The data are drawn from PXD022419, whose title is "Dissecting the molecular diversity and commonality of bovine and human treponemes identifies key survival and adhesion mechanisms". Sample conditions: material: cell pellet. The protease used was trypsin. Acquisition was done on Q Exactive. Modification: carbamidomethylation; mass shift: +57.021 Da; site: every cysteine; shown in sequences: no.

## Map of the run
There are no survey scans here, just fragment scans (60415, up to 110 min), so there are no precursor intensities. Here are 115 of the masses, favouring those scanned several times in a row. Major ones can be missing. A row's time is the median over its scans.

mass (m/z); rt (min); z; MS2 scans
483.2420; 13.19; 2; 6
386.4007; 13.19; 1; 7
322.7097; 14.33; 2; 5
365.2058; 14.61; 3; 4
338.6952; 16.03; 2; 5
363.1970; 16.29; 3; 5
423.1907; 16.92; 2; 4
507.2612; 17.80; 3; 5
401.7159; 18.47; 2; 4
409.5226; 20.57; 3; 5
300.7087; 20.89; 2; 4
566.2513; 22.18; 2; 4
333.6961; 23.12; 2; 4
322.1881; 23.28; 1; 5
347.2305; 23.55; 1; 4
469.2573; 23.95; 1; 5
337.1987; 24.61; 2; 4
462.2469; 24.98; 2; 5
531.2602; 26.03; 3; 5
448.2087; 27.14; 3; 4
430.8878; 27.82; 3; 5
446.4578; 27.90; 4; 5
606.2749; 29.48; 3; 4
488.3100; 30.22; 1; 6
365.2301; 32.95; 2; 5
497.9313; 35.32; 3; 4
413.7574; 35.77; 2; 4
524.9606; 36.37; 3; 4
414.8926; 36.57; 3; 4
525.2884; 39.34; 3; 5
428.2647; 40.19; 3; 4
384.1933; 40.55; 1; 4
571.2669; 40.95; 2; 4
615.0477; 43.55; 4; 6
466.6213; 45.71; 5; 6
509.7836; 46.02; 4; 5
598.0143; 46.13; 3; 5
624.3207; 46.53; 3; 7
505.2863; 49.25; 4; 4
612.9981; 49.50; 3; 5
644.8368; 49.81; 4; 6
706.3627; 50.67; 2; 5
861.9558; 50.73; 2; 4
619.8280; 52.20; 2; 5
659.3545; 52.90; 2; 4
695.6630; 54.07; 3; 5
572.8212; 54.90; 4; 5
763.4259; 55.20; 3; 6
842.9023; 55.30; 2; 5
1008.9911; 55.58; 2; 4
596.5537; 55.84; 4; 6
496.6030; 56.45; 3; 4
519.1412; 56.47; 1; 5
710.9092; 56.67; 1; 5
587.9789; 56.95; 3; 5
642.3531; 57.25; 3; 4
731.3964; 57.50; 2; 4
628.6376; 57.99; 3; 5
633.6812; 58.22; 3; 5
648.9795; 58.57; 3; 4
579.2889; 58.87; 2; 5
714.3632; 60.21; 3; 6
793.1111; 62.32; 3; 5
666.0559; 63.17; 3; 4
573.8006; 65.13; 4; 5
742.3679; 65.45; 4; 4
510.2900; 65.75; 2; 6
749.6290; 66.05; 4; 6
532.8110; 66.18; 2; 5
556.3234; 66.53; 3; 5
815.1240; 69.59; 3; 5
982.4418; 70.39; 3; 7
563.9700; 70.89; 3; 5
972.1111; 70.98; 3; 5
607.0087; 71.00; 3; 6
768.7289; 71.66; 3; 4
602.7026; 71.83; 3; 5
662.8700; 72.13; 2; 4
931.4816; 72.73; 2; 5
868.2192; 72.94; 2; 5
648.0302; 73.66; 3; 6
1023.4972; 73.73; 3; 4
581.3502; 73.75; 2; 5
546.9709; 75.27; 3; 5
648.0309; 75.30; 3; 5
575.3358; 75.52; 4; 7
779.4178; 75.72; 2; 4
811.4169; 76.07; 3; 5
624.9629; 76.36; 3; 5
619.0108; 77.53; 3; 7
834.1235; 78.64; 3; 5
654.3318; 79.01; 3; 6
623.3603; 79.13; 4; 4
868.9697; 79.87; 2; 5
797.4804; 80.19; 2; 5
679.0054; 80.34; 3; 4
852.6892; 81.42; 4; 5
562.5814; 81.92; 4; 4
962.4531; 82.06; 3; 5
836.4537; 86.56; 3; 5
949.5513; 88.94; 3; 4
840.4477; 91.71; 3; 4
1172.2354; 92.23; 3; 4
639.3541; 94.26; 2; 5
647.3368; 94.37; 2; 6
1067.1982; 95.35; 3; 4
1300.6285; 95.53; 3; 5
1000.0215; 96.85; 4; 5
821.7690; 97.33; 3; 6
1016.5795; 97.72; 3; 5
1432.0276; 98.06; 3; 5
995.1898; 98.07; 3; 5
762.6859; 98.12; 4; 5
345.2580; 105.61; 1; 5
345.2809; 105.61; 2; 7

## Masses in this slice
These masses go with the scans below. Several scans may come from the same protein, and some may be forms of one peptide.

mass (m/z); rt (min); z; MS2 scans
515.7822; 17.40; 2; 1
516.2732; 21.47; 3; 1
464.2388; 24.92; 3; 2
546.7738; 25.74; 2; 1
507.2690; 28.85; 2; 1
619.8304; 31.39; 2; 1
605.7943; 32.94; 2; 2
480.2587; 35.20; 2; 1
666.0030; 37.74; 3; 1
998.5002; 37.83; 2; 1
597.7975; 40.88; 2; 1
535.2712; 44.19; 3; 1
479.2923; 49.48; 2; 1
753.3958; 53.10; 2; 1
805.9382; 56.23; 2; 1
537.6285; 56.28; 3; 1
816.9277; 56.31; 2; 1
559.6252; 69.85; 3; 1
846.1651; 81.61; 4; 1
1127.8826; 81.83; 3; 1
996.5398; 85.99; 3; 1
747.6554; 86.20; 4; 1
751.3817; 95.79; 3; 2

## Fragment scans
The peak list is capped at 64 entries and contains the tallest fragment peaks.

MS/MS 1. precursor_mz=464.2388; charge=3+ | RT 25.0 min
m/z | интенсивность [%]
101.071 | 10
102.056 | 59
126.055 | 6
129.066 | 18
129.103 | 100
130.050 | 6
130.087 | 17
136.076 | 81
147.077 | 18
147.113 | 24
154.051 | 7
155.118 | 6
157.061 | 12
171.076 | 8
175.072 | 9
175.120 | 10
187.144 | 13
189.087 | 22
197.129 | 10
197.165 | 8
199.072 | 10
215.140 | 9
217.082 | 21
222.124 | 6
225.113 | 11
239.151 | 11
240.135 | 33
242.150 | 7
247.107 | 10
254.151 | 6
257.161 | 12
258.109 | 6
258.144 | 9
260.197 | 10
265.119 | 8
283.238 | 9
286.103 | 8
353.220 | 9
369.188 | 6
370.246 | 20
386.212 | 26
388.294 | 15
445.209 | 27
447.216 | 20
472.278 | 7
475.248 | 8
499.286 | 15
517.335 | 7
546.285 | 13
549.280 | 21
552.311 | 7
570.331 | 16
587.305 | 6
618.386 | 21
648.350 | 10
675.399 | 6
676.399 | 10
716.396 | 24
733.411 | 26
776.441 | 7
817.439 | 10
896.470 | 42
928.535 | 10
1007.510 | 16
Fragment matches: 136.08 -> imm Y | 102.06 -> imm E | 386.21 -> y3 | 549.28 -> y4 | 175.12 -> y1 | 101.07 -> imm Q | 648.35 -> y5 | 776.44 -> y6 | 369.19 -> y3-NH3
Ranking:
  LDEQEKVYPNR (secure, 99%)
Likely interfering peptide: KQIEASSSEYDTEKLK/4 at m/z 464.74, with 147.11 -> y1 | 257.16 -> b2 | 260.20 -> y2 | 370.25 -> b3 | 388.29 -> y3 | 499.29 -> b4 | 517.34 -> y4 | 618.39 -> y5 | 733.41 -> y6 | 896.47 -> y7

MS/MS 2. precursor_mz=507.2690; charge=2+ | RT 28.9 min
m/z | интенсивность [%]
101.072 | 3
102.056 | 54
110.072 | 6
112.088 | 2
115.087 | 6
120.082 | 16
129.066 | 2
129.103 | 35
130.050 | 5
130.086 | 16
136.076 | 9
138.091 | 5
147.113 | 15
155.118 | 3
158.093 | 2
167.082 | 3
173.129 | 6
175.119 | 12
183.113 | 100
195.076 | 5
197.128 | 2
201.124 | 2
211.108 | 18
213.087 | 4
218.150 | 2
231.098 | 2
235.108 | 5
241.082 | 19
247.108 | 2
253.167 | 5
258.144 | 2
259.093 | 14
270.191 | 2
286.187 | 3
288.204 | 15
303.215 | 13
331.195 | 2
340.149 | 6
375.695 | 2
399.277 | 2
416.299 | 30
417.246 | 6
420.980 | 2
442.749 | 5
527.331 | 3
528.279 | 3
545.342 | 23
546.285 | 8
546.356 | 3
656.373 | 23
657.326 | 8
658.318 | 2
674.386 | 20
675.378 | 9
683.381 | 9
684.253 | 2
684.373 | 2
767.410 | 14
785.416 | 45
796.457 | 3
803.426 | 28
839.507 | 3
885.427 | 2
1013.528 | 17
Fragment matches: 183.11 -> a2 | 102.06 -> imm E | 785.42 -> y6-H2O | 129.10 -> y1-H2O | 416.30 -> y3 | 803.43 -> y6 | 545.34 -> y4 | 656.37 -> y5-H2O | 674.39 -> y5 | 241.08 -> int EE-H2O | 211.11 -> b2 | 1013.53 -> parent | 130.09 -> y1-NH3 | 147.11 -> y1 | 259.09 -> int EE | 303.22 -> y2 | 340.15 -> b3 | 442.75 -> y7-H2O++ | 528.28 -> int EEIR | 286.19 -> y2-NH3 | 101.07 -> imm Q | 527.33 -> y4-H2O | 231.10 -> int EE-CO | 270.19 -> int IR | 112.09 -> imm R-NH3
Ranking:
  [Gln->pyro-Glu]-QVEEEIRK (secure, 99%)

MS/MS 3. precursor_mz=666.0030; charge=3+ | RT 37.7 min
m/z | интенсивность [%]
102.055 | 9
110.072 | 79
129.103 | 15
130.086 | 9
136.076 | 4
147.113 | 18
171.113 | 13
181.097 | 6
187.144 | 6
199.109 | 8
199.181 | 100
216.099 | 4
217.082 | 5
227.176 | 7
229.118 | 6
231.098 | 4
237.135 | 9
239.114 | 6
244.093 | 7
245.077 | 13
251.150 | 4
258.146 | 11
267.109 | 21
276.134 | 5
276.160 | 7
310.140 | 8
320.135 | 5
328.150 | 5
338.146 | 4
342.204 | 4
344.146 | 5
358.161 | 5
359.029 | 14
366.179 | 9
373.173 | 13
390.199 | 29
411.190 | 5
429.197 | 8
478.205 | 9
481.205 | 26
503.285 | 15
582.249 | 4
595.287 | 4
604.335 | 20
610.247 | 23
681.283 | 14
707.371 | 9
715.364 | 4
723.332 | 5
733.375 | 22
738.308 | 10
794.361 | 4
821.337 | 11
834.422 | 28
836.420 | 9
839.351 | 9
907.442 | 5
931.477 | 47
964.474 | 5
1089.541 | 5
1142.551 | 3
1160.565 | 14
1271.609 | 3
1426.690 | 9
Fragment matches: 199.18 -> a2 | 110.07 -> imm H | 931.48 -> y8 | 390.20 -> y3 | 834.42 -> y7 | 481.21 -> int DEVH | 733.38 -> y6 | 267.11 -> int HE | 604.34 -> y5 | 147.11 -> y1 | 503.29 -> y4 | 129.10 -> y1-H2O | 1160.57 -> y11 | 245.08 -> int DE | 171.11 -> int TP-CO | 373.17 -> y3-NH3 | 258.15 -> y2-H2O | 366.18 -> int EVH | 130.09 -> y1-NH3 | 836.42 -> b7 | 237.14 -> int VH | 1426.69 -> y13 | 707.37 -> b6 | 102.06 -> imm E | 429.20 -> int TPTE | 199.11 -> int TP | 310.14 -> int PTE-H2O | 227.18 -> b2 | 276.16 -> y2 | 244.09 -> int NE | 239.11 -> int HE-CO | 181.10 -> int TP-H2O | 229.12 -> int ID | 328.15 -> int PTE | 358.16 -> int IDE | 320.14 -> int HEA-H2O | 344.15 -> int DEV | 907.44 -> b8 | 1089.54 -> y10 | 217.08 -> int DE-CO | 964.47 -> b9 | 342.20 -> b3 | 715.36 -> y6-H2O | 231.10 -> int TE | 338.15 -> int HEA | 216.10 -> int NE-CO | 1271.61 -> y12-H2O
Ranking:
  LIDEVHEAGTPTETLNEK (secure, 99%)

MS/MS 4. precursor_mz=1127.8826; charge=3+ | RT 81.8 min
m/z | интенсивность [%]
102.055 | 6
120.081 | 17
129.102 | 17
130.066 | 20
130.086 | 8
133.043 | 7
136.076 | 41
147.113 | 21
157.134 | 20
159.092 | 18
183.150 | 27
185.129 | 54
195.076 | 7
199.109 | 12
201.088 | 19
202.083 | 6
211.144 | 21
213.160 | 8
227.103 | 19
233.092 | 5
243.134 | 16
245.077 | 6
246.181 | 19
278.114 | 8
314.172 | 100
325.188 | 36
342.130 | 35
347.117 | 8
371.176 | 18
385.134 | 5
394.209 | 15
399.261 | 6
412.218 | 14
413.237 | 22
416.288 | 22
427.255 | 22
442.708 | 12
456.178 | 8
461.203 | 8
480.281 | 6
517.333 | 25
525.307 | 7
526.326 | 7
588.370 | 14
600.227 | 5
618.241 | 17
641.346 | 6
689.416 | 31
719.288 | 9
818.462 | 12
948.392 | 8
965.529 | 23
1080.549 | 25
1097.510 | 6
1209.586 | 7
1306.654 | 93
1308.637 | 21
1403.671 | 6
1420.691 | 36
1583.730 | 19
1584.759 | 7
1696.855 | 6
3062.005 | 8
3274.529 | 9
Fragment matches: 314.17 -> b3 | 1306.65 -> y12 | 185.13 -> b2 | 136.08 -> imm Y | 325.19 -> int PLN | 1420.69 -> y13 | 342.13 -> int PED | 689.42 -> y7 | 183.15 -> int PL-CO | 517.33 -> y5 | 1080.55 -> y10 | 965.53 -> y9 | 416.29 -> y4 | 427.26 -> b4 | 413.24 -> int AELV | 211.14 -> int PL | 147.11 -> y1 | 157.13 -> a2 | 227.10 -> int PE | 201.09 -> int AE | 246.18 -> y2 | 1583.73 -> y14 | 159.09 -> imm W | 371.18 -> int CPL | 129.10 -> y1-H2O | 120.08 -> imm F | 618.24 -> int PEDFE | 243.13 -> int EL | 588.37 -> y6 | 412.22 -> int PLNS | 199.11 -> int PE-CO | 818.46 -> y8 | 719.29 -> int PEDFET | 278.11 -> int YN | 347.12 -> int WC | 130.09 -> y1-NH3 | 213.16 -> int LV | 133.04 -> imm C(cam) | 1209.59 -> y11 | 526.33 -> b5 | 1696.86 -> y15 | 1403.67 -> y13-NH3 | 399.26 -> y4-NH3 | 202.08 -> int NS | 641.35 -> b6 | 245.08 -> int DE | 102.06 -> imm E
Ranking:
  IAELVDEGTWCPLNSLYNPEDFETATGIVK (secure, 99%)

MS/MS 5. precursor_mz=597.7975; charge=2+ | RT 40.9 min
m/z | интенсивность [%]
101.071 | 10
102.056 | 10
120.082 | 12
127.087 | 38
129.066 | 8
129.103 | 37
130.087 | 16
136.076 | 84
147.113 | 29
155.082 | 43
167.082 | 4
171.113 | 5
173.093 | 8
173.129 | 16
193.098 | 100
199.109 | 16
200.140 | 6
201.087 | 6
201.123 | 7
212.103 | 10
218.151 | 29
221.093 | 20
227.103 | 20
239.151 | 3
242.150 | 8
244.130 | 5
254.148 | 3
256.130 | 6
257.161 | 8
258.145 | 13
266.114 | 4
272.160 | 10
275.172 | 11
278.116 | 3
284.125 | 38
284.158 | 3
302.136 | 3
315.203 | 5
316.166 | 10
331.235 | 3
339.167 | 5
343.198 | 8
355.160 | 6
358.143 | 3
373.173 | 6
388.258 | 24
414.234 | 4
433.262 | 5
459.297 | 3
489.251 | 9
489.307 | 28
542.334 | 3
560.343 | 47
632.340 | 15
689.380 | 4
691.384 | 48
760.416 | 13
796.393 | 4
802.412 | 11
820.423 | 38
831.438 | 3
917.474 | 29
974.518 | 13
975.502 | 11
Fragment matches: 193.10 -> a2 | 136.08 -> imm Y | 691.38 -> y7 | 560.34 -> y6 | 155.08 -> int GP | 127.09 -> int GP-CO | 820.42 -> y8 | 284.13 -> int GPE | 129.10 -> y1-H2O | 147.11 -> y1 | 218.15 -> y2 | 917.47 -> y9 | 489.31 -> y5 | 388.26 -> y4 | 221.09 -> b2 | 227.10 -> int PE | 130.09 -> y1-NH3 | 199.11 -> int PE-CO | 802.41 -> y8-H2O | 272.16 -> y6-NH3++ | 102.06 -> imm E | 242.15 -> int GLA | 173.09 -> int AT | 343.20 -> int ATGL | 201.12 -> y2-NH3 | 200.14 -> y2-H2O | 171.11 -> int GL | 266.11 -> int GPE-H2O | 358.14 -> int PEM | 331.24 -> y3 | 278.12 -> b3 | 542.33 -> y6-H2O
Ranking:
  GYGPEMATGLAK (secure, 99%)
Likely interfering peptide: KSTPFAAQTVAETAIQK/3 at m/z 597.66, with 275.17 -> y2 | 414.23 -> b4 | 459.30 -> y4 | 632.34 -> b6 | 831.44 -> b8

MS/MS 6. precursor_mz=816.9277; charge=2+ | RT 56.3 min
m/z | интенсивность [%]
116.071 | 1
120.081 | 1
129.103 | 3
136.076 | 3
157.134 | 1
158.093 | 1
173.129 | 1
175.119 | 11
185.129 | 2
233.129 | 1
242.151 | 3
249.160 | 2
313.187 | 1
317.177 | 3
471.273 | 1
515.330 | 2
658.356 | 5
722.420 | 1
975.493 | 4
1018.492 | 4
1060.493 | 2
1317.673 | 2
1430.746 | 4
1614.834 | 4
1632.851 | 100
Fragment matches: 1632.85 -> parent | 175.12 -> y1 | 1018.49 -> y9-NH3 | 242.15 -> b3 | 185.13 -> b2 | 515.33 -> y4 | 313.19 -> b4 | 157.13 -> a2 | 158.09 -> y1-NH3
Ranking:
  IAGAWVPGQSENLLR with a sodium ion in place of a proton (+21.982 Da) (unlocalised) (uncertain, 40%)

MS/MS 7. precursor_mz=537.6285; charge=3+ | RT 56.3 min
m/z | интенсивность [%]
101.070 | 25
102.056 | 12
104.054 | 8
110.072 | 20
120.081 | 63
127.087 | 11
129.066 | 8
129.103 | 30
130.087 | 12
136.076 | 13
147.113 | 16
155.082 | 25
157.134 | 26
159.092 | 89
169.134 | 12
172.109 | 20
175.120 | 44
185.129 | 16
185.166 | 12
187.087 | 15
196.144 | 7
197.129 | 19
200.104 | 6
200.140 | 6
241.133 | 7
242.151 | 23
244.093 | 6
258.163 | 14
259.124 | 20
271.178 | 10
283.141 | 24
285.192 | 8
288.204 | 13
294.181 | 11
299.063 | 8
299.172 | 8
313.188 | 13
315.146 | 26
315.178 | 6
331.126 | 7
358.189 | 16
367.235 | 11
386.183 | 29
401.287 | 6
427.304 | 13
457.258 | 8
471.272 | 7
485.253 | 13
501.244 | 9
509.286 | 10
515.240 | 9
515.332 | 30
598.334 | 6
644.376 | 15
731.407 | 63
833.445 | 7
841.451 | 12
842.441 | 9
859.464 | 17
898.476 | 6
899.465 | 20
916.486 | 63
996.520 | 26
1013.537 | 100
Fragment matches: 1013.54 -> y9 | 159.09 -> imm W | 916.49 -> y8 | 731.41 -> y6 | 175.12 -> y1 | 515.33 -> y4 | 386.18 -> int AGAW | 315.15 -> int GAW | 157.13 -> a2 | 996.52 -> y9-NH3 | 155.08 -> int PG | 101.07 -> imm Q | 283.14 -> int PGQ | 242.15 -> b3 | 899.47 -> y8-NH3 | 197.13 -> int VP | 859.46 -> y7 | 185.13 -> b2 | 644.38 -> y5 | 313.19 -> b4 | 288.20 -> y2 | 102.06 -> imm E | 169.13 -> int VP-CO | 841.45 -> y7-H2O | 127.09 -> int PG-CO | 271.18 -> y2-NH3 | 842.44 -> y7-NH3 | 129.07 -> int AG | 285.19 -> a4 | 331.13 -> int SEN | 244.09 -> int EN | 200.10 -> int AGA | 598.33 -> b6 | 898.48 -> y8-H2O | 401.29 -> y3
Ranking:
  IAGAWVPGQSENLLR (secure, 99%)

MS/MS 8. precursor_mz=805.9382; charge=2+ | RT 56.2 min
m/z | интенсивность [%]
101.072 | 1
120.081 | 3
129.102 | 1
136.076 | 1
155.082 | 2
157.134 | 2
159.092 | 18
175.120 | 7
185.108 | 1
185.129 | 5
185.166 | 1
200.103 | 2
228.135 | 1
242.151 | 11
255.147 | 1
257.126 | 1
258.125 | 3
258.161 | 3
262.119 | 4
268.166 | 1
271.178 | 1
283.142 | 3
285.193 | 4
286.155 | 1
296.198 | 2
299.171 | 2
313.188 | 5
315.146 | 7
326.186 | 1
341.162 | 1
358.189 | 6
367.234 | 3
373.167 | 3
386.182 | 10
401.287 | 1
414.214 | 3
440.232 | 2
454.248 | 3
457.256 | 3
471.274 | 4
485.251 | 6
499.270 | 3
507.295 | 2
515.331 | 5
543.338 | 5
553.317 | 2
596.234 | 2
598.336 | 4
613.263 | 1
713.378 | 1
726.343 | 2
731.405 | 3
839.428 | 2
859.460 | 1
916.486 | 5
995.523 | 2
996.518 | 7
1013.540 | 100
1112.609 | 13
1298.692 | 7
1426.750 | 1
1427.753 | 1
The same neutral mass as scan 7, in a different charge state and at about the same time. Recurring here: scan 7's b6, y1, y3, y4, y6, y7, y8 and y9.
Fragment matches: 1013.54 -> y9 | 159.09 -> imm W | 1112.61 -> y10 | 242.15 -> b3 | 386.18 -> int AGAW | 1298.69 -> y11 | 175.12 -> y1 | 996.52 -> y9-NH3 | 315.15 -> int GAW | 313.19 -> b4 | 185.13 -> b2 | 515.33 -> y4 | 916.49 -> y8 | 285.19 -> a4 | 471.27 -> a5 | 598.34 -> b6 | 499.27 -> b5 | 258.13 -> int AW | 258.16 -> int WV-CO | 283.14 -> int PGQ | 454.25 -> int AWVP | 731.41 -> y6 | 414.21 -> int GAWV | 157.13 -> a2 | 200.10 -> int AGA | 995.52 -> y9-H2O | 440.23 -> int WVPG | 155.08 -> int PG | 859.46 -> y7 | 286.16 -> int WV | 613.26 -> int PGQSEN | 271.18 -> y2-NH3 | 1427.75 -> y13 13C | 228.14 -> int NL | 101.07 -> imm Q | 1426.75 -> y13 | 401.29 -> y3
Ranking:
  IAGAWVPGQSENLLR (secure, 99%)

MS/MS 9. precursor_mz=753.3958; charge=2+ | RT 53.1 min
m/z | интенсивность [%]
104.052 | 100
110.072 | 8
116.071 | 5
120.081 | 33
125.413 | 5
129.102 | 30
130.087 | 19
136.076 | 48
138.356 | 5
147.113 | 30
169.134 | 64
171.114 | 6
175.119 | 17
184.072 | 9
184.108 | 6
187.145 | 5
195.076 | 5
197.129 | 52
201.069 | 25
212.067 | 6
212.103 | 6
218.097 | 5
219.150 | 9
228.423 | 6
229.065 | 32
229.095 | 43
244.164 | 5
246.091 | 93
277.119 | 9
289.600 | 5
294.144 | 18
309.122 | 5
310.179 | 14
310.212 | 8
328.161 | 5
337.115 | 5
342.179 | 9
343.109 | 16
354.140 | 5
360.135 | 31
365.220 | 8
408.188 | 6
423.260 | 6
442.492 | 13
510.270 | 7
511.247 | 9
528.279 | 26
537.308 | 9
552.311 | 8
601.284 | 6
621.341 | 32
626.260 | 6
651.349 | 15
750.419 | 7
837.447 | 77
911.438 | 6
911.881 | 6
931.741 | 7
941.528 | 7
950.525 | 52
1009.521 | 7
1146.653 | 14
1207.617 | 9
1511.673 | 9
Fragment matches: 104.05 -> imm M | 246.09 -> b2 | 837.45 -> y7 | 169.13 -> int PV-CO | 950.53 -> y8 | 197.13 -> int PV | 136.08 -> imm Y | 229.10 -> int NN | 229.07 -> b2-NH3 | 360.14 -> b3 | 147.11 -> y1 | 129.10 -> y1-H2O | 130.09 -> y1-NH3 | 343.11 -> b3-NH3 | 651.35 -> y5 | 310.18 -> y2 | 1146.65 -> y10 | 342.18 -> int NNL | 537.31 -> y4 | 310.21 -> int PVL | 750.42 -> y6 | 212.10 -> int NP | 423.26 -> y3 | 184.11 -> int NP-CO | 328.16 -> int VNN | 218.10 -> a2
Ranking:
  MNNPVLSVNNLYK (secure, 99%)

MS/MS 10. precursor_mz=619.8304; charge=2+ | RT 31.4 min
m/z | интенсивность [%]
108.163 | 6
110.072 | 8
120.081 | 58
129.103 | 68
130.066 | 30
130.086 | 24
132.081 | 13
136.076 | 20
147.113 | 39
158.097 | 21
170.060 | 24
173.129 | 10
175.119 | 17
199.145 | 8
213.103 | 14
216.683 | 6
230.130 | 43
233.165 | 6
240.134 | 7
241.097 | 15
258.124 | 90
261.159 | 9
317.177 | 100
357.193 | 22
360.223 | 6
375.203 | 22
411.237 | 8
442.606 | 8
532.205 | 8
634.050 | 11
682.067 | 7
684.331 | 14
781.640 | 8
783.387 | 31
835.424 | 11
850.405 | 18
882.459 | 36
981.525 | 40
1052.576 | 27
Fragment matches: 258.12 -> b2 | 129.10 -> y1-H2O | 230.13 -> a2 | 981.53 -> y9 | 147.11 -> y1 | 882.46 -> y8 | 783.39 -> y7 | 1052.58 -> y10 | 130.09 -> y1-NH3 | 357.19 -> b3 | 850.41 -> b8 | 684.33 -> y6 | 199.15 -> int VV
Ranking:
  WAVVVASDNKK with a sodium ion in place of a proton (+21.982 Da); the site is not settled (probable, 90%)

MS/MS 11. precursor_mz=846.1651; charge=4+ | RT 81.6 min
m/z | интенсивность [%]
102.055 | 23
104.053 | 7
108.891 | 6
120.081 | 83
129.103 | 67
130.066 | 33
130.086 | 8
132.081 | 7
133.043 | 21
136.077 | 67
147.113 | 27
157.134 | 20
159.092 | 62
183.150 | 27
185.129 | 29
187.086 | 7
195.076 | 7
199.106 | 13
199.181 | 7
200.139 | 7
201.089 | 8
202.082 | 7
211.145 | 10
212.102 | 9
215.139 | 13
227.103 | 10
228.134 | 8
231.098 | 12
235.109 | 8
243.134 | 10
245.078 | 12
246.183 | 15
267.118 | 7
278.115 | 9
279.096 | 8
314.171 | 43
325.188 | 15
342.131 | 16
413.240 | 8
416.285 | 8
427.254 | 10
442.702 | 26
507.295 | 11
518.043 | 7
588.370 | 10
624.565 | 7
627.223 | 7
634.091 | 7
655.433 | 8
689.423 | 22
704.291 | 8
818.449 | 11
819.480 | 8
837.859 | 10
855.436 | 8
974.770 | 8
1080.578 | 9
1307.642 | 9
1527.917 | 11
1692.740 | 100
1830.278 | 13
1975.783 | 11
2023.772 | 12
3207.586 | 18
Same neutral mass as scan 4, in a different charge state and at about the same time. The peaks in common include scan 4's b3, b4, y1, y2, y4, y6, y7 and y8.
Fragment matches: 120.08 -> imm F | 129.10 -> y1-H2O | 136.08 -> imm Y | 159.09 -> imm W | 314.17 -> b3 | 185.13 -> b2 | 147.11 -> y1 | 102.06 -> imm E | 689.42 -> y7 | 133.04 -> imm C(cam) | 157.13 -> a2 | 342.13 -> int PED | 325.19 -> int PLN | 246.18 -> y2 | 818.45 -> y8 | 588.37 -> y6 | 427.25 -> b4 | 1080.58 -> y10 | 130.09 -> y1-NH3 | 416.29 -> y4 | 413.24 -> int AELV
Ranking:
  IAELVDEGTWCPLNSLYNPEDFETATGIVK (probable, 90%)

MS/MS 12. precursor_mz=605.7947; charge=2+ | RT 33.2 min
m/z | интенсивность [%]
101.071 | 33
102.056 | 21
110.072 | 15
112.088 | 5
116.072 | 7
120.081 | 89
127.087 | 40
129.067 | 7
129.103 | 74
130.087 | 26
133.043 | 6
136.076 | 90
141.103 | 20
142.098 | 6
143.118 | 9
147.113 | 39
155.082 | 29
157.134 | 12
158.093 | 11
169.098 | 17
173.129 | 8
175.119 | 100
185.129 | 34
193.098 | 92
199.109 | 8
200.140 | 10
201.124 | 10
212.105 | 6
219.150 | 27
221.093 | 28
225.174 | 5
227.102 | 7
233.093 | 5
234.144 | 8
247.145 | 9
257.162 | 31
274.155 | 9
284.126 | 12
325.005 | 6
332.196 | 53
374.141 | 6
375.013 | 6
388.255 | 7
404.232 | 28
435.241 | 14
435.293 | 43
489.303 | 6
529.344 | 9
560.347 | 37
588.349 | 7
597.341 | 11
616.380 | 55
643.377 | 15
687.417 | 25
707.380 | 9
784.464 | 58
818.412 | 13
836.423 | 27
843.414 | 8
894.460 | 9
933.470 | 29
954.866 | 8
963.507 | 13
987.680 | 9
Relative to scan 5, the neutral mass is about 15.99 Da heavier. Shared peaks include scan 5's b2, y1, y4, y5 and y6. Moved by the same mass: that scan's y7 to 707.38, y8 to 836.42, y9 to 933.47.
Fragment matches: 193.10 -> a2 | 136.08 -> imm Y | 129.10 -> y1-H2O | 147.11 -> y1 | 560.35 -> y6 | 933.47 -> y9 | 221.09 -> b2 | 836.42 -> y8 | 130.09 -> y1-NH3 | 102.06 -> imm E | 643.38 -> y7-CH4SO | 818.41 -> y8-H2O | 284.13 -> int GPE | 201.12 -> y2-NH3 | 200.14 -> y2-H2O | 707.38 -> y7 | 388.26 -> y4 | 374.14 -> int PEM[Oxidation] | 489.30 -> y5
Ranking:
  GYGPEM[Oxidation]ATGLAK (secure, 99%)

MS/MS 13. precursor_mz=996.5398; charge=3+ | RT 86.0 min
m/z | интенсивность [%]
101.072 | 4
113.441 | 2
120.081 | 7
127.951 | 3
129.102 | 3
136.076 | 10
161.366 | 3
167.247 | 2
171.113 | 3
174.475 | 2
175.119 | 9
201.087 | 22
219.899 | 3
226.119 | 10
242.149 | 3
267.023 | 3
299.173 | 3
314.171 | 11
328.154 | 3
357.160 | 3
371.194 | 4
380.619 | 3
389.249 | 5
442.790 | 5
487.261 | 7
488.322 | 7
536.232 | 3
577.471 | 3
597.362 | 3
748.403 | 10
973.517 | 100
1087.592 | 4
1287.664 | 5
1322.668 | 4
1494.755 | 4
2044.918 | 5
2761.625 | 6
Fragment matches: 973.52 -> y8 | 201.09 -> b2 | 314.17 -> b3 | 748.40 -> y6 | 226.12 -> int PQ | 136.08 -> imm Y | 175.12 -> y1 | 487.26 -> y8++ | 488.32 -> y4 | 1287.66 -> y11 | 389.25 -> y3 | 101.07 -> imm Q | 242.15 -> int IQ | 299.17 -> int LGQ | 357.16 -> int PQM | 171.11 -> int LG | 597.36 -> b6
Ranking:
  AELLGLGQSLIYSIQNSNIPQMEVTLR (probable, 90%)

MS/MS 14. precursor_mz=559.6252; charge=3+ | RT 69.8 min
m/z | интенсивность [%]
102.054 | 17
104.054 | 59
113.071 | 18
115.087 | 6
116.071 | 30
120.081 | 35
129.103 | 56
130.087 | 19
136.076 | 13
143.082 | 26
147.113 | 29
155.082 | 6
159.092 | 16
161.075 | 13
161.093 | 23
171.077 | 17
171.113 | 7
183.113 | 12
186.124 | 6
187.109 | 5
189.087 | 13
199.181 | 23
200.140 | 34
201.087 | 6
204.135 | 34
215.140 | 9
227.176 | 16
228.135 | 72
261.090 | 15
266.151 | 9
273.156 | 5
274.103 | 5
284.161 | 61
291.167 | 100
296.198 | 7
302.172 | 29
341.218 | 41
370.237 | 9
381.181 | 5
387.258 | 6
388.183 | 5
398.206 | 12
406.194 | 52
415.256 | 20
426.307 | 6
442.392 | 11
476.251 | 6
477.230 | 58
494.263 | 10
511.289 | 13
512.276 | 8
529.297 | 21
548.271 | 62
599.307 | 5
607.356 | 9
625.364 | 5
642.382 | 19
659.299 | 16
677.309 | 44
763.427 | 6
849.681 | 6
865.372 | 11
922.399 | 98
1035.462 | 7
Fragment matches: 291.17 -> y3 | 922.40 -> y10 | 228.14 -> int LN | 548.27 -> y6 | 284.16 -> b3-H2O | 104.05 -> imm M | 477.23 -> y5 | 129.10 -> y1-H2O | 406.19 -> y4 | 677.31 -> y7 | 341.22 -> int LLN | 204.14 -> y2 | 200.14 -> int LN-CO | 147.11 -> y1 | 302.17 -> b3 | 143.08 -> int AA | 161.09 -> a2 | 199.18 -> int LL-CO | 529.30 -> b5 | 415.26 -> b4 | 642.38 -> b6 | 130.09 -> y1-NH3 | 102.05 -> imm E | 171.08 -> b2-H2O | 227.18 -> int LL | 659.30 -> y7-H2O | 261.09 -> int ME | 189.09 -> b2 | 511.29 -> b5-H2O | 865.37 -> y9 | 215.14 -> int TL | 512.28 -> b5-NH3 | 171.11 -> int IG | 201.09 -> int EA | 186.12 -> y2-H2O | 115.09 -> int AA-CO | 387.26 -> a4 | 273.16 -> y3-H2O | 274.10 -> int ADS | 625.36 -> b6-NH3 | 187.11 -> y2-NH3 | 388.18 -> y4-H2O
Ranking:
  STLLNIIGGMEAADSGK (secure, 99%)

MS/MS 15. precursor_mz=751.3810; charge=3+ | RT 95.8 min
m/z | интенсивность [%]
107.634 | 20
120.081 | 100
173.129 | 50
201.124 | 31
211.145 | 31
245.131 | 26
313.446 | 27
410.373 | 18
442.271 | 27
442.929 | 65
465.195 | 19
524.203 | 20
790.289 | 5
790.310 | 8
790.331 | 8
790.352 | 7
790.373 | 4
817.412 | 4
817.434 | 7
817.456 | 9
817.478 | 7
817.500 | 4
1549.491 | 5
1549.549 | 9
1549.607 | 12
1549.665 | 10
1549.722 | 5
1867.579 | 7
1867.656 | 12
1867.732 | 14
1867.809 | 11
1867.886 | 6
Fragment matches: 120.08 -> imm F | 173.13 -> a2 | 201.12 -> b2 | 442.27 -> y4 | 817.46 -> y7
Ranking:
  TVMDFLPAPFNAMDLFPIGR (uncertain, 50%)

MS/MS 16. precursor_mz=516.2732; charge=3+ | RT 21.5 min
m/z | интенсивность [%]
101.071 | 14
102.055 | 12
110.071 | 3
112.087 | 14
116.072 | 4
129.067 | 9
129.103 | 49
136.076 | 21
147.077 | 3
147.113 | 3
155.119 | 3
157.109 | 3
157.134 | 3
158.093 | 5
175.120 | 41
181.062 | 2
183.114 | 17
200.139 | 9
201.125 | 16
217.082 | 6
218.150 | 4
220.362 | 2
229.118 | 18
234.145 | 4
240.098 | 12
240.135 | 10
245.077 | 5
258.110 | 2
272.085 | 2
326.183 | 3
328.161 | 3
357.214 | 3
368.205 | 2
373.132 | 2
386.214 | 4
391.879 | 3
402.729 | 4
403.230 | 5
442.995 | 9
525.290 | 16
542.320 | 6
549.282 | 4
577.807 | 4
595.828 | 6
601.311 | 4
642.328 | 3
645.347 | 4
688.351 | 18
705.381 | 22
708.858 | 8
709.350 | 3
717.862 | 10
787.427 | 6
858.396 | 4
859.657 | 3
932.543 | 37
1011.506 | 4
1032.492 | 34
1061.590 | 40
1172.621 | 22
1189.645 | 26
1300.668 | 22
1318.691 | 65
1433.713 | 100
Against scan 1, the neutral mass is about 156.10 Da heavier. Shared peaks include scan 1's y1. Moved by the same mass: that scan's y3 to 542.32 (y4 here), y4 to 705.38 (y5 here), y6 to 932.54 (y7 here).
Fragment matches: 1433.71 -> y11 | 1318.69 -> y10 | 175.12 -> y1 | 1061.59 -> y8 | 932.54 -> y7 | 1189.65 -> y9 | 1300.67 -> y10-H2O | 1172.62 -> y9-NH3 | 705.38 -> y5 | 136.08 -> imm Y | 688.35 -> y5-NH3 | 229.12 -> b2 | 201.13 -> a2 | 525.29 -> y4-NH3 | 101.07 -> imm Q | 112.09 -> imm R-NH3 | 102.06 -> imm E | 240.10 -> int EQ-H2O | 708.86 -> y11-NH3++ | 787.43 -> y6-NH3 | 542.32 -> y4 | 217.08 -> int DE-CO | 245.08 -> int DE | 158.09 -> y1-NH3 | 402.73 -> y6++ | 357.21 -> int EKV | 157.11 -> y1-H2O | 258.11 -> int EQ | 368.21 -> int PNR
Ranking:
  LDEQEKVYPNRR (secure, 99%)

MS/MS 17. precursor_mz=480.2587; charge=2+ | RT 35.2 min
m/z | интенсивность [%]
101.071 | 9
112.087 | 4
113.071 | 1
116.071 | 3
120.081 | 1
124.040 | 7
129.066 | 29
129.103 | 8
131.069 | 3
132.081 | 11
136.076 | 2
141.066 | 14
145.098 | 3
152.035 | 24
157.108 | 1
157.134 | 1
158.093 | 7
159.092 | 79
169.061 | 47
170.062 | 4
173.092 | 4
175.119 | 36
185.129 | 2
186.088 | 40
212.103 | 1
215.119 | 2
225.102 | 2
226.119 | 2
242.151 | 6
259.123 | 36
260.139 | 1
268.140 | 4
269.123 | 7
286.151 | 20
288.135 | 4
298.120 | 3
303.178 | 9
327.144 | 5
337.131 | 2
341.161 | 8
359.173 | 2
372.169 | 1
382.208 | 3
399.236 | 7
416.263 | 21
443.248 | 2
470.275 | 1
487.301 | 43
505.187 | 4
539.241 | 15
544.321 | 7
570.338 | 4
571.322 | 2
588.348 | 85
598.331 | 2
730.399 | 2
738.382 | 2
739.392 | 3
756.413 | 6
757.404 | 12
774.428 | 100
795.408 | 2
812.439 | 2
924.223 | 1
Fragment matches: 774.43 -> y6 | 588.35 -> y5 | 159.09 -> imm W | 169.06 -> b2-NH3 | 487.30 -> y4 | 186.09 -> b2 | 175.12 -> y1 | 416.26 -> y3 | 286.15 -> y2-NH3 | 757.40 -> y6-NH3 | 101.07 -> imm Q | 303.18 -> y2 | 341.16 -> int WTA-H2O | 399.24 -> y3-NH3 | 158.09 -> a2 | 242.15 -> int LQ | 756.41 -> y6-H2O | 173.09 -> int TA | 288.14 -> int WT | 112.09 -> imm R-NH3 | 570.34 -> y5-H2O | 145.10 -> int TA-CO | 571.32 -> y5-NH3 | 359.17 -> int WTA | 185.13 -> int AL | 470.28 -> y4-NH3 | 260.14 -> int WT-CO | 372.17 -> b3 | 157.13 -> int AL-CO | 157.11 -> y1-H2O
Ranking:
  GQWTALQR (secure, 99%)

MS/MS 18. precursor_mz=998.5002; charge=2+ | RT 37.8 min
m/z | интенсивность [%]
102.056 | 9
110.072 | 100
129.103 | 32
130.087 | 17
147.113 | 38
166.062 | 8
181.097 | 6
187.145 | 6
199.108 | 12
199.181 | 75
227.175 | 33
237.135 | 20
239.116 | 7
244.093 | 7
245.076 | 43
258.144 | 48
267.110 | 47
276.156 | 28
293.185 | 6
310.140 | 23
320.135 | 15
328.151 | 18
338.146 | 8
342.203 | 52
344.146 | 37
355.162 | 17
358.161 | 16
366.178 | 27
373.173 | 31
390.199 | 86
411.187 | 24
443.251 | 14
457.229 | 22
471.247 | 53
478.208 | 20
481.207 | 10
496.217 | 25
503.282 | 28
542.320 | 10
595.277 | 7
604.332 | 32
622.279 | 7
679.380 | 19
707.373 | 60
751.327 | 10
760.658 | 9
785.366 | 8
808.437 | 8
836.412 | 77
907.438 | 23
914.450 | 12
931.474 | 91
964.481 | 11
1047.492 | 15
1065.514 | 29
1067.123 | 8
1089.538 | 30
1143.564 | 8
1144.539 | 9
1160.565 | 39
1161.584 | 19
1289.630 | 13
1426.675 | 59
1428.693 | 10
The same neutral mass as scan 3, at another charge and at about the same time. Shared peaks include scan 3's y2, y3, y4, y5, y8, y10, y11 and y13.
Fragment matches: 110.07 -> imm H | 931.47 -> y8 | 390.20 -> y3 | 836.41 -> b7 | 199.18 -> a2 | 707.37 -> b6 | 1426.68 -> y13 | 471.25 -> b4 | 342.20 -> b3 | 258.14 -> y2-H2O | 267.11 -> int HE | 245.08 -> int DE | 1160.57 -> y11 | 147.11 -> y1 | 344.15 -> int DEV | 227.18 -> b2 | 604.33 -> y5 | 129.10 -> y1-H2O | 373.17 -> y3-NH3 | 1089.54 -> y10 | 1065.51 -> b10 | 503.28 -> y4 | 276.16 -> y2 | 366.18 -> int EVH | 907.44 -> b8 | 310.14 -> int PTE-H2O | 457.23 -> int IDEV | 237.14 -> int VH | 679.38 -> a6 | 328.15 -> int PTE | 130.09 -> y1-NH3 | 358.16 -> int IDE | 1047.49 -> b10-H2O | 320.14 -> int HEA-H2O | 443.25 -> a4 | 1289.63 -> y12 | 914.45 -> y8-NH3 | 199.11 -> int TP | 964.48 -> b9 | 481.21 -> int DEVH | 102.06 -> imm E | 338.15 -> int HEA | 1143.56 -> y11-NH3 | 244.09 -> int NE | 239.12 -> int HE-CO | 181.10 -> int TP-H2O
Ranking:
  LIDEVHEAGTPTETLNEK (secure, 99%)

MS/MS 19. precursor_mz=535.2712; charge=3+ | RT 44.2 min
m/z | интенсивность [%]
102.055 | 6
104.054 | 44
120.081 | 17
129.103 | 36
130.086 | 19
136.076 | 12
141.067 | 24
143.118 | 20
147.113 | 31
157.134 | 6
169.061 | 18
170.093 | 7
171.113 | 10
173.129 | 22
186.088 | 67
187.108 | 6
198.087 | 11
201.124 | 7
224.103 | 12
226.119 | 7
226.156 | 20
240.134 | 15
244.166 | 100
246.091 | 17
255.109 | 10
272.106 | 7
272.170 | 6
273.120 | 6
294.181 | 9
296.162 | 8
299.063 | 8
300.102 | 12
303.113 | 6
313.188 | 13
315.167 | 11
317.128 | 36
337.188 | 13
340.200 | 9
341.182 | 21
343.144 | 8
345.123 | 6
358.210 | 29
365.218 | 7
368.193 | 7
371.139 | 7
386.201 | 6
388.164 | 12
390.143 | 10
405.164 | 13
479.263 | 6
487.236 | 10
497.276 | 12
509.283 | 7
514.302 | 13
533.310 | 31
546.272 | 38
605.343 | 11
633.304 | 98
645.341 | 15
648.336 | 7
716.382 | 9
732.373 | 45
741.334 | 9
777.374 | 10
Fragment matches: 244.17 -> y2 | 633.30 -> y6 | 186.09 -> b2 | 732.37 -> y7 | 104.05 -> imm M | 546.27 -> y5 | 317.13 -> b3 | 129.10 -> y1-H2O | 147.11 -> y1 | 358.21 -> y3 | 341.18 -> y3-NH3 | 226.16 -> y2-H2O | 143.12 -> int AV-CO | 130.09 -> y1-NH3 | 169.06 -> b2-NH3 | 246.09 -> int NM | 300.10 -> b3-NH3 | 388.16 -> b4 | 315.17 -> int VGGT | 390.14 -> int SGMN | 171.11 -> int AV | 487.24 -> b5 | 340.20 -> y3-H2O | 741.33 -> b9-H2O | 343.14 -> int MNP | 371.14 -> b4-NH3 | 273.12 -> int GGTG | 187.11 -> int VS | 303.11 -> int GMN
Ranking:
  ANMAVGGTGIVSGMNPK (secure, 99%)
Likely interfering peptide: KALSNMAIEDPAAFK/3 at m/z 535.95, with 294.18 -> y2 | 365.22 -> y3 | 514.30 -> b5 | 533.31 -> y5 | 645.34 -> b6 | 648.34 -> y6 | 716.38 -> b7

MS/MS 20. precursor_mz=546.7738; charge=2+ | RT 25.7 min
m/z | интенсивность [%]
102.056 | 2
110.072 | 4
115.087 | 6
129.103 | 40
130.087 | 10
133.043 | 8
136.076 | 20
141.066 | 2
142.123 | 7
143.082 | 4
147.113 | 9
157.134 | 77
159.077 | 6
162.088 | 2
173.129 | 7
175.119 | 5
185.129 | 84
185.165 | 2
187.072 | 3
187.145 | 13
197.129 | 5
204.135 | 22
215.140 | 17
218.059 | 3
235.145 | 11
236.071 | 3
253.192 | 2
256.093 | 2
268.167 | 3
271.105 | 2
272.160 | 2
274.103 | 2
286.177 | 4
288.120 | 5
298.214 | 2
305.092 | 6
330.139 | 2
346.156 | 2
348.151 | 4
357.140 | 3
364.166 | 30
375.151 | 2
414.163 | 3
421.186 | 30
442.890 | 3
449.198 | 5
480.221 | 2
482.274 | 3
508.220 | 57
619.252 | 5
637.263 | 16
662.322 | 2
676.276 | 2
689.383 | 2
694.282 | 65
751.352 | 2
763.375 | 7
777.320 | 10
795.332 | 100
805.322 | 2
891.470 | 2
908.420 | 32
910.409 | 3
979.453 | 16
Fragment matches: 795.33 -> y8 | 185.13 -> b2 | 157.13 -> a2 | 694.28 -> y7 | 508.22 -> y5 | 129.10 -> y1-H2O | 908.42 -> y9 | 421.19 -> y4 | 364.17 -> y3 | 204.14 -> y2 | 215.14 -> int IT | 979.45 -> y10 | 637.26 -> y6 | 187.15 -> int IT-CO | 130.09 -> y1-NH3 | 777.32 -> y8-H2O | 147.11 -> y1 | 133.04 -> imm C(cam) | 159.08 -> int TG | 305.09 -> int SGC | 288.12 -> int TGE | 197.13 -> int IT-H2O | 619.25 -> y6-H2O | 286.18 -> int AIT | 218.06 -> int GC | 187.07 -> int GE | 268.17 -> int AIT-H2O | 676.28 -> y7-H2O | 256.09 -> int GES-H2O | 375.15 -> int TGES | 102.06 -> imm E | 274.10 -> int GES | 298.21 -> b3 | 346.16 -> y3-H2O | 141.07 -> int TG-H2O | 272.16 -> int ITG
Ranking:
  IAITGESGCGK (secure, 99%)

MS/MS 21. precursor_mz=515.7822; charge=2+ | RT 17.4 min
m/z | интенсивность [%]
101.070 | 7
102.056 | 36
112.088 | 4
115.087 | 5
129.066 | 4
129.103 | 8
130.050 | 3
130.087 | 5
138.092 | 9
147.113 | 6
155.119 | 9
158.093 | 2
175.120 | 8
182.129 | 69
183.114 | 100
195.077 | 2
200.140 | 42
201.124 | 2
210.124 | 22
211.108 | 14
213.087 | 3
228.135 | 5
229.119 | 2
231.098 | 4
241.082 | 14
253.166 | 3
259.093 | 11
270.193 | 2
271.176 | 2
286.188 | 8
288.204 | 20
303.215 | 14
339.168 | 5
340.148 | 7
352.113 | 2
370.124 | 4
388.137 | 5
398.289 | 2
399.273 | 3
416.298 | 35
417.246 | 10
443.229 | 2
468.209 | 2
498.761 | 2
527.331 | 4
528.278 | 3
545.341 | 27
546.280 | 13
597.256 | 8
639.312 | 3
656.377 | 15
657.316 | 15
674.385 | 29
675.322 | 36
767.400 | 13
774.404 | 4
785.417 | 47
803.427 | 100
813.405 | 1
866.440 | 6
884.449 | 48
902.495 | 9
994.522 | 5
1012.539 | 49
Against scan 2, this peptide measures about 17.03 Da heavier. Shared peaks include that scan's y1, y2, y3, y4, y5 and y6. Moved by the same mass: that scan's b2 to 228.14.
Fragment matches: 803.43 -> y6 | 884.45 -> b7 | 785.42 -> y6-H2O | 200.14 -> a2 | 102.06 -> imm E | 416.30 -> y3 | 674.39 -> y5 | 545.34 -> y4 | 210.12 -> b2-H2O | 656.38 -> y5-H2O | 211.11 -> b2-NH3 | 241.08 -> int EE-H2O | 303.22 -> y2 | 259.09 -> int EE | 902.50 -> y7 | 129.10 -> y1-H2O | 286.19 -> y2-NH3 | 597.26 -> b5-H2O | 101.07 -> a1 | 340.15 -> b3-NH3 | 866.44 -> b7-H2O | 147.11 -> y1 | 388.14 -> int EEE | 339.17 -> b3-H2O | 130.09 -> y1-NH3 | 228.14 -> b2 | 527.33 -> y4-H2O | 112.09 -> imm R-NH3 | 370.12 -> int EEE-H2O | 231.10 -> int EE-CO | 399.27 -> y3-NH3 | 528.28 -> int EEIR | 270.19 -> int IR | 201.12 -> int VE-CO | 398.29 -> y3-H2O | 229.12 -> int VE | 468.21 -> b4-H2O
Ranking:
  QVEEEIRK (secure, 99%)

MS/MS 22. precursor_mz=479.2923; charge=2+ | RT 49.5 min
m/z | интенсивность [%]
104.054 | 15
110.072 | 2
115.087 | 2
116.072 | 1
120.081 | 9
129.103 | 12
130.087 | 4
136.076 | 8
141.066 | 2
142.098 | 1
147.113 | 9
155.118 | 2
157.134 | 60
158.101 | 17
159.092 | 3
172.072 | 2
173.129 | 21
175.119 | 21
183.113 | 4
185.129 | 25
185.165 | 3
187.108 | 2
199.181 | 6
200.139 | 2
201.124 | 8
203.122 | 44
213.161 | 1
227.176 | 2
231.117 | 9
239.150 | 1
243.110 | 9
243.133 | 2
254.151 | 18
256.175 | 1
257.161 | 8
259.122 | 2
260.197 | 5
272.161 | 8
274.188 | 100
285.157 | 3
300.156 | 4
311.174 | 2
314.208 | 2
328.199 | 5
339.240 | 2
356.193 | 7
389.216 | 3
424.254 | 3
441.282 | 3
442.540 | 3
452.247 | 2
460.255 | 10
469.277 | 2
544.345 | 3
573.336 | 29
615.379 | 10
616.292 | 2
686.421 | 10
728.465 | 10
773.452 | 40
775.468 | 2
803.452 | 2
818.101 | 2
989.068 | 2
Fragment matches: 274.19 -> y2 | 157.13 -> a2 | 773.45 -> y7 | 573.34 -> y5 | 185.13 -> b2 | 173.13 -> int LS-CO | 175.12 -> y1 | 254.15 -> b3-H2O | 460.26 -> y4 | 686.42 -> y6 | 257.16 -> y2-NH3 | 201.12 -> int LS | 272.16 -> b3 | 199.18 -> int LI-CO | 300.16 -> int IAD | 183.11 -> int LS-H2O | 389.22 -> y3 | 314.21 -> int LSL | 227.18 -> int LI
Ranking:
  ALSLIADVR (secure, 99%)

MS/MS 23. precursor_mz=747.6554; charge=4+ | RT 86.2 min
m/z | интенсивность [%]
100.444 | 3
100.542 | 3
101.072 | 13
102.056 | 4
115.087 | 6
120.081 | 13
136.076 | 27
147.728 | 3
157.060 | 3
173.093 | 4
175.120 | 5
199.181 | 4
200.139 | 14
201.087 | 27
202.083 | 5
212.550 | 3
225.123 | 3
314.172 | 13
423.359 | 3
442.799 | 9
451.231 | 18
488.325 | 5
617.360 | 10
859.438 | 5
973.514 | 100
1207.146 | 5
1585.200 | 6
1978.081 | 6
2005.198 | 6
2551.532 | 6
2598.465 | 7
Same neutral mass as scan 13, in a different charge state and at about the same time. Recurring here: scan 13's b2, b3, y1, y4 and y8.
Fragment matches: 973.51 -> y8 | 201.09 -> b2 | 136.08 -> imm Y | 314.17 -> b3 | 101.07 -> imm Q | 617.36 -> y5 | 488.33 -> y4 | 175.12 -> y1 | 202.08 -> int NS | 859.44 -> y7-NH3 | 102.06 -> imm E | 173.09 -> a2
Ranking:
  AELLGLGQSLIYSIQNSNIPQMEVTLR (uncertain, 60%)

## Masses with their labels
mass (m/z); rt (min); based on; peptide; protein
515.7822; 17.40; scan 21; QVEEEIRK; Glutaconyl-CoA decarboxylase subunit alpha (A0AAE6ITU4)
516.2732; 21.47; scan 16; LDEQEKVYPNRR; Glutaconyl-CoA decarboxylase subunit alpha (A0AAE6ITU4)
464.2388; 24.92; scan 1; LDEQEKVYPNR; Glutaconyl-CoA decarboxylase subunit alpha (A0AAE6ITU4)
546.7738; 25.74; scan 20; IAITGESGCGK; lolD
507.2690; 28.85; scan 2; [Gln->pyro-Glu]-QVEEEIRK; Glutaconyl-CoA decarboxylase subunit alpha (A0AAE6ITU4)
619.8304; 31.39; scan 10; WAVVVASDNKK, carrying a sodium ion in place of a proton (+21.982 Da) at an undetermined site; Glutaconyl-CoA decarboxylase subunit alpha (A0AAE6ITU4)
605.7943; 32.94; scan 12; GYGPEM[Oxidation]ATGLAK; a variant or close relative of Glutaconyl-CoA decarboxylase subunit alpha (A0AAE6ITU4)
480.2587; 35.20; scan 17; GQWTALQR; Glutaconyl-CoA decarboxylase subunit alpha (A0AAE6ITU4)
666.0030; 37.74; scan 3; LIDEVHEAGTPTETLNEK; Glutaconyl-CoA decarboxylase subunit alpha (A0AAE6ITU4)
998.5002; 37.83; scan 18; LIDEVHEAGTPTETLNEK; Glutaconyl-CoA decarboxylase subunit alpha (A0AAE6ITU4)
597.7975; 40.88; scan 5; GYGPEMATGLAK; a variant or close relative of Glutaconyl-CoA decarboxylase subunit alpha (A0AAE6ITU4)
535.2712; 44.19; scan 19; ANMAVGGTGIVSGMNPK; Glutaconyl-CoA decarboxylase subunit alpha (A0AAE6ITU4)
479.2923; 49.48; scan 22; ALSLIADVR; lolD
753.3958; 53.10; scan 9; MNNPVLSVNNLYK; lolD
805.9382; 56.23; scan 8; IAGAWVPGQSENLLR; Glutaconyl-CoA decarboxylase subunit alpha (A0AAE6ITU4)
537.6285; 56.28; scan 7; IAGAWVPGQSENLLR; Glutaconyl-CoA decarboxylase subunit alpha (A0AAE6ITU4)
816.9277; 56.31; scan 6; IAGAWVPGQSENLLR with a sodium ion in place of a proton (+21.982 Da); the site is not settled (only a guess); Glutaconyl-CoA decarboxylase subunit alpha (A0AAE6ITU4), if the peptide is right
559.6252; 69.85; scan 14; STLLNIIGGMEAADSGK; lolD
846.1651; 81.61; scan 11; IAELVDEGTWCPLNSLYNPEDFETATGIVK; Glutaconyl-CoA decarboxylase subunit alpha (A0AAE6ITU4)
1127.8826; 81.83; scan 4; IAELVDEGTWCPLNSLYNPEDFETATGIVK; Glutaconyl-CoA decarboxylase subunit alpha (A0AAE6ITU4)
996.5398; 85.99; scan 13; AELLGLGQSLIYSIQNSNIPQMEVTLR; a variant or close relative of Glutaconyl-CoA decarboxylase subunit alpha (A0AAE6ITU4)
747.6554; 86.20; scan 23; AELLGLGQSLIYSIQNSNIPQMEVTLR (uncertain); a variant or close relative of Glutaconyl-CoA decarboxylase subunit alpha (A0AAE6ITU4), if the peptide is right
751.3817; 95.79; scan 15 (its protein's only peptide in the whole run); TVMDFLPAPFNAMDLFPIGR (only a guess); ytzG, if the peptide is right (rests on one peptide)

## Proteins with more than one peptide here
- Scans 1, 2, 3, 4, 5, 7, 8, 10, 11, 12, 13, 16, 17, 18, 19 and 21: 11 peptides of Glutaconyl-CoA decarboxylase subunit alpha (FUT82_03405, A0AAE6ITU4, Treponema phagedenis) or of its close relatives. Scans 6 and 23 may belong here too.
- Scans 9, 14, 20 and 22: 4 peptides of ABC transporter ATP-binding protein (lolD, A0A0B7GVN0, Treponema phagedenis). These scans cover residues 1-13, 38-65 and 126-134 of its 226 residues.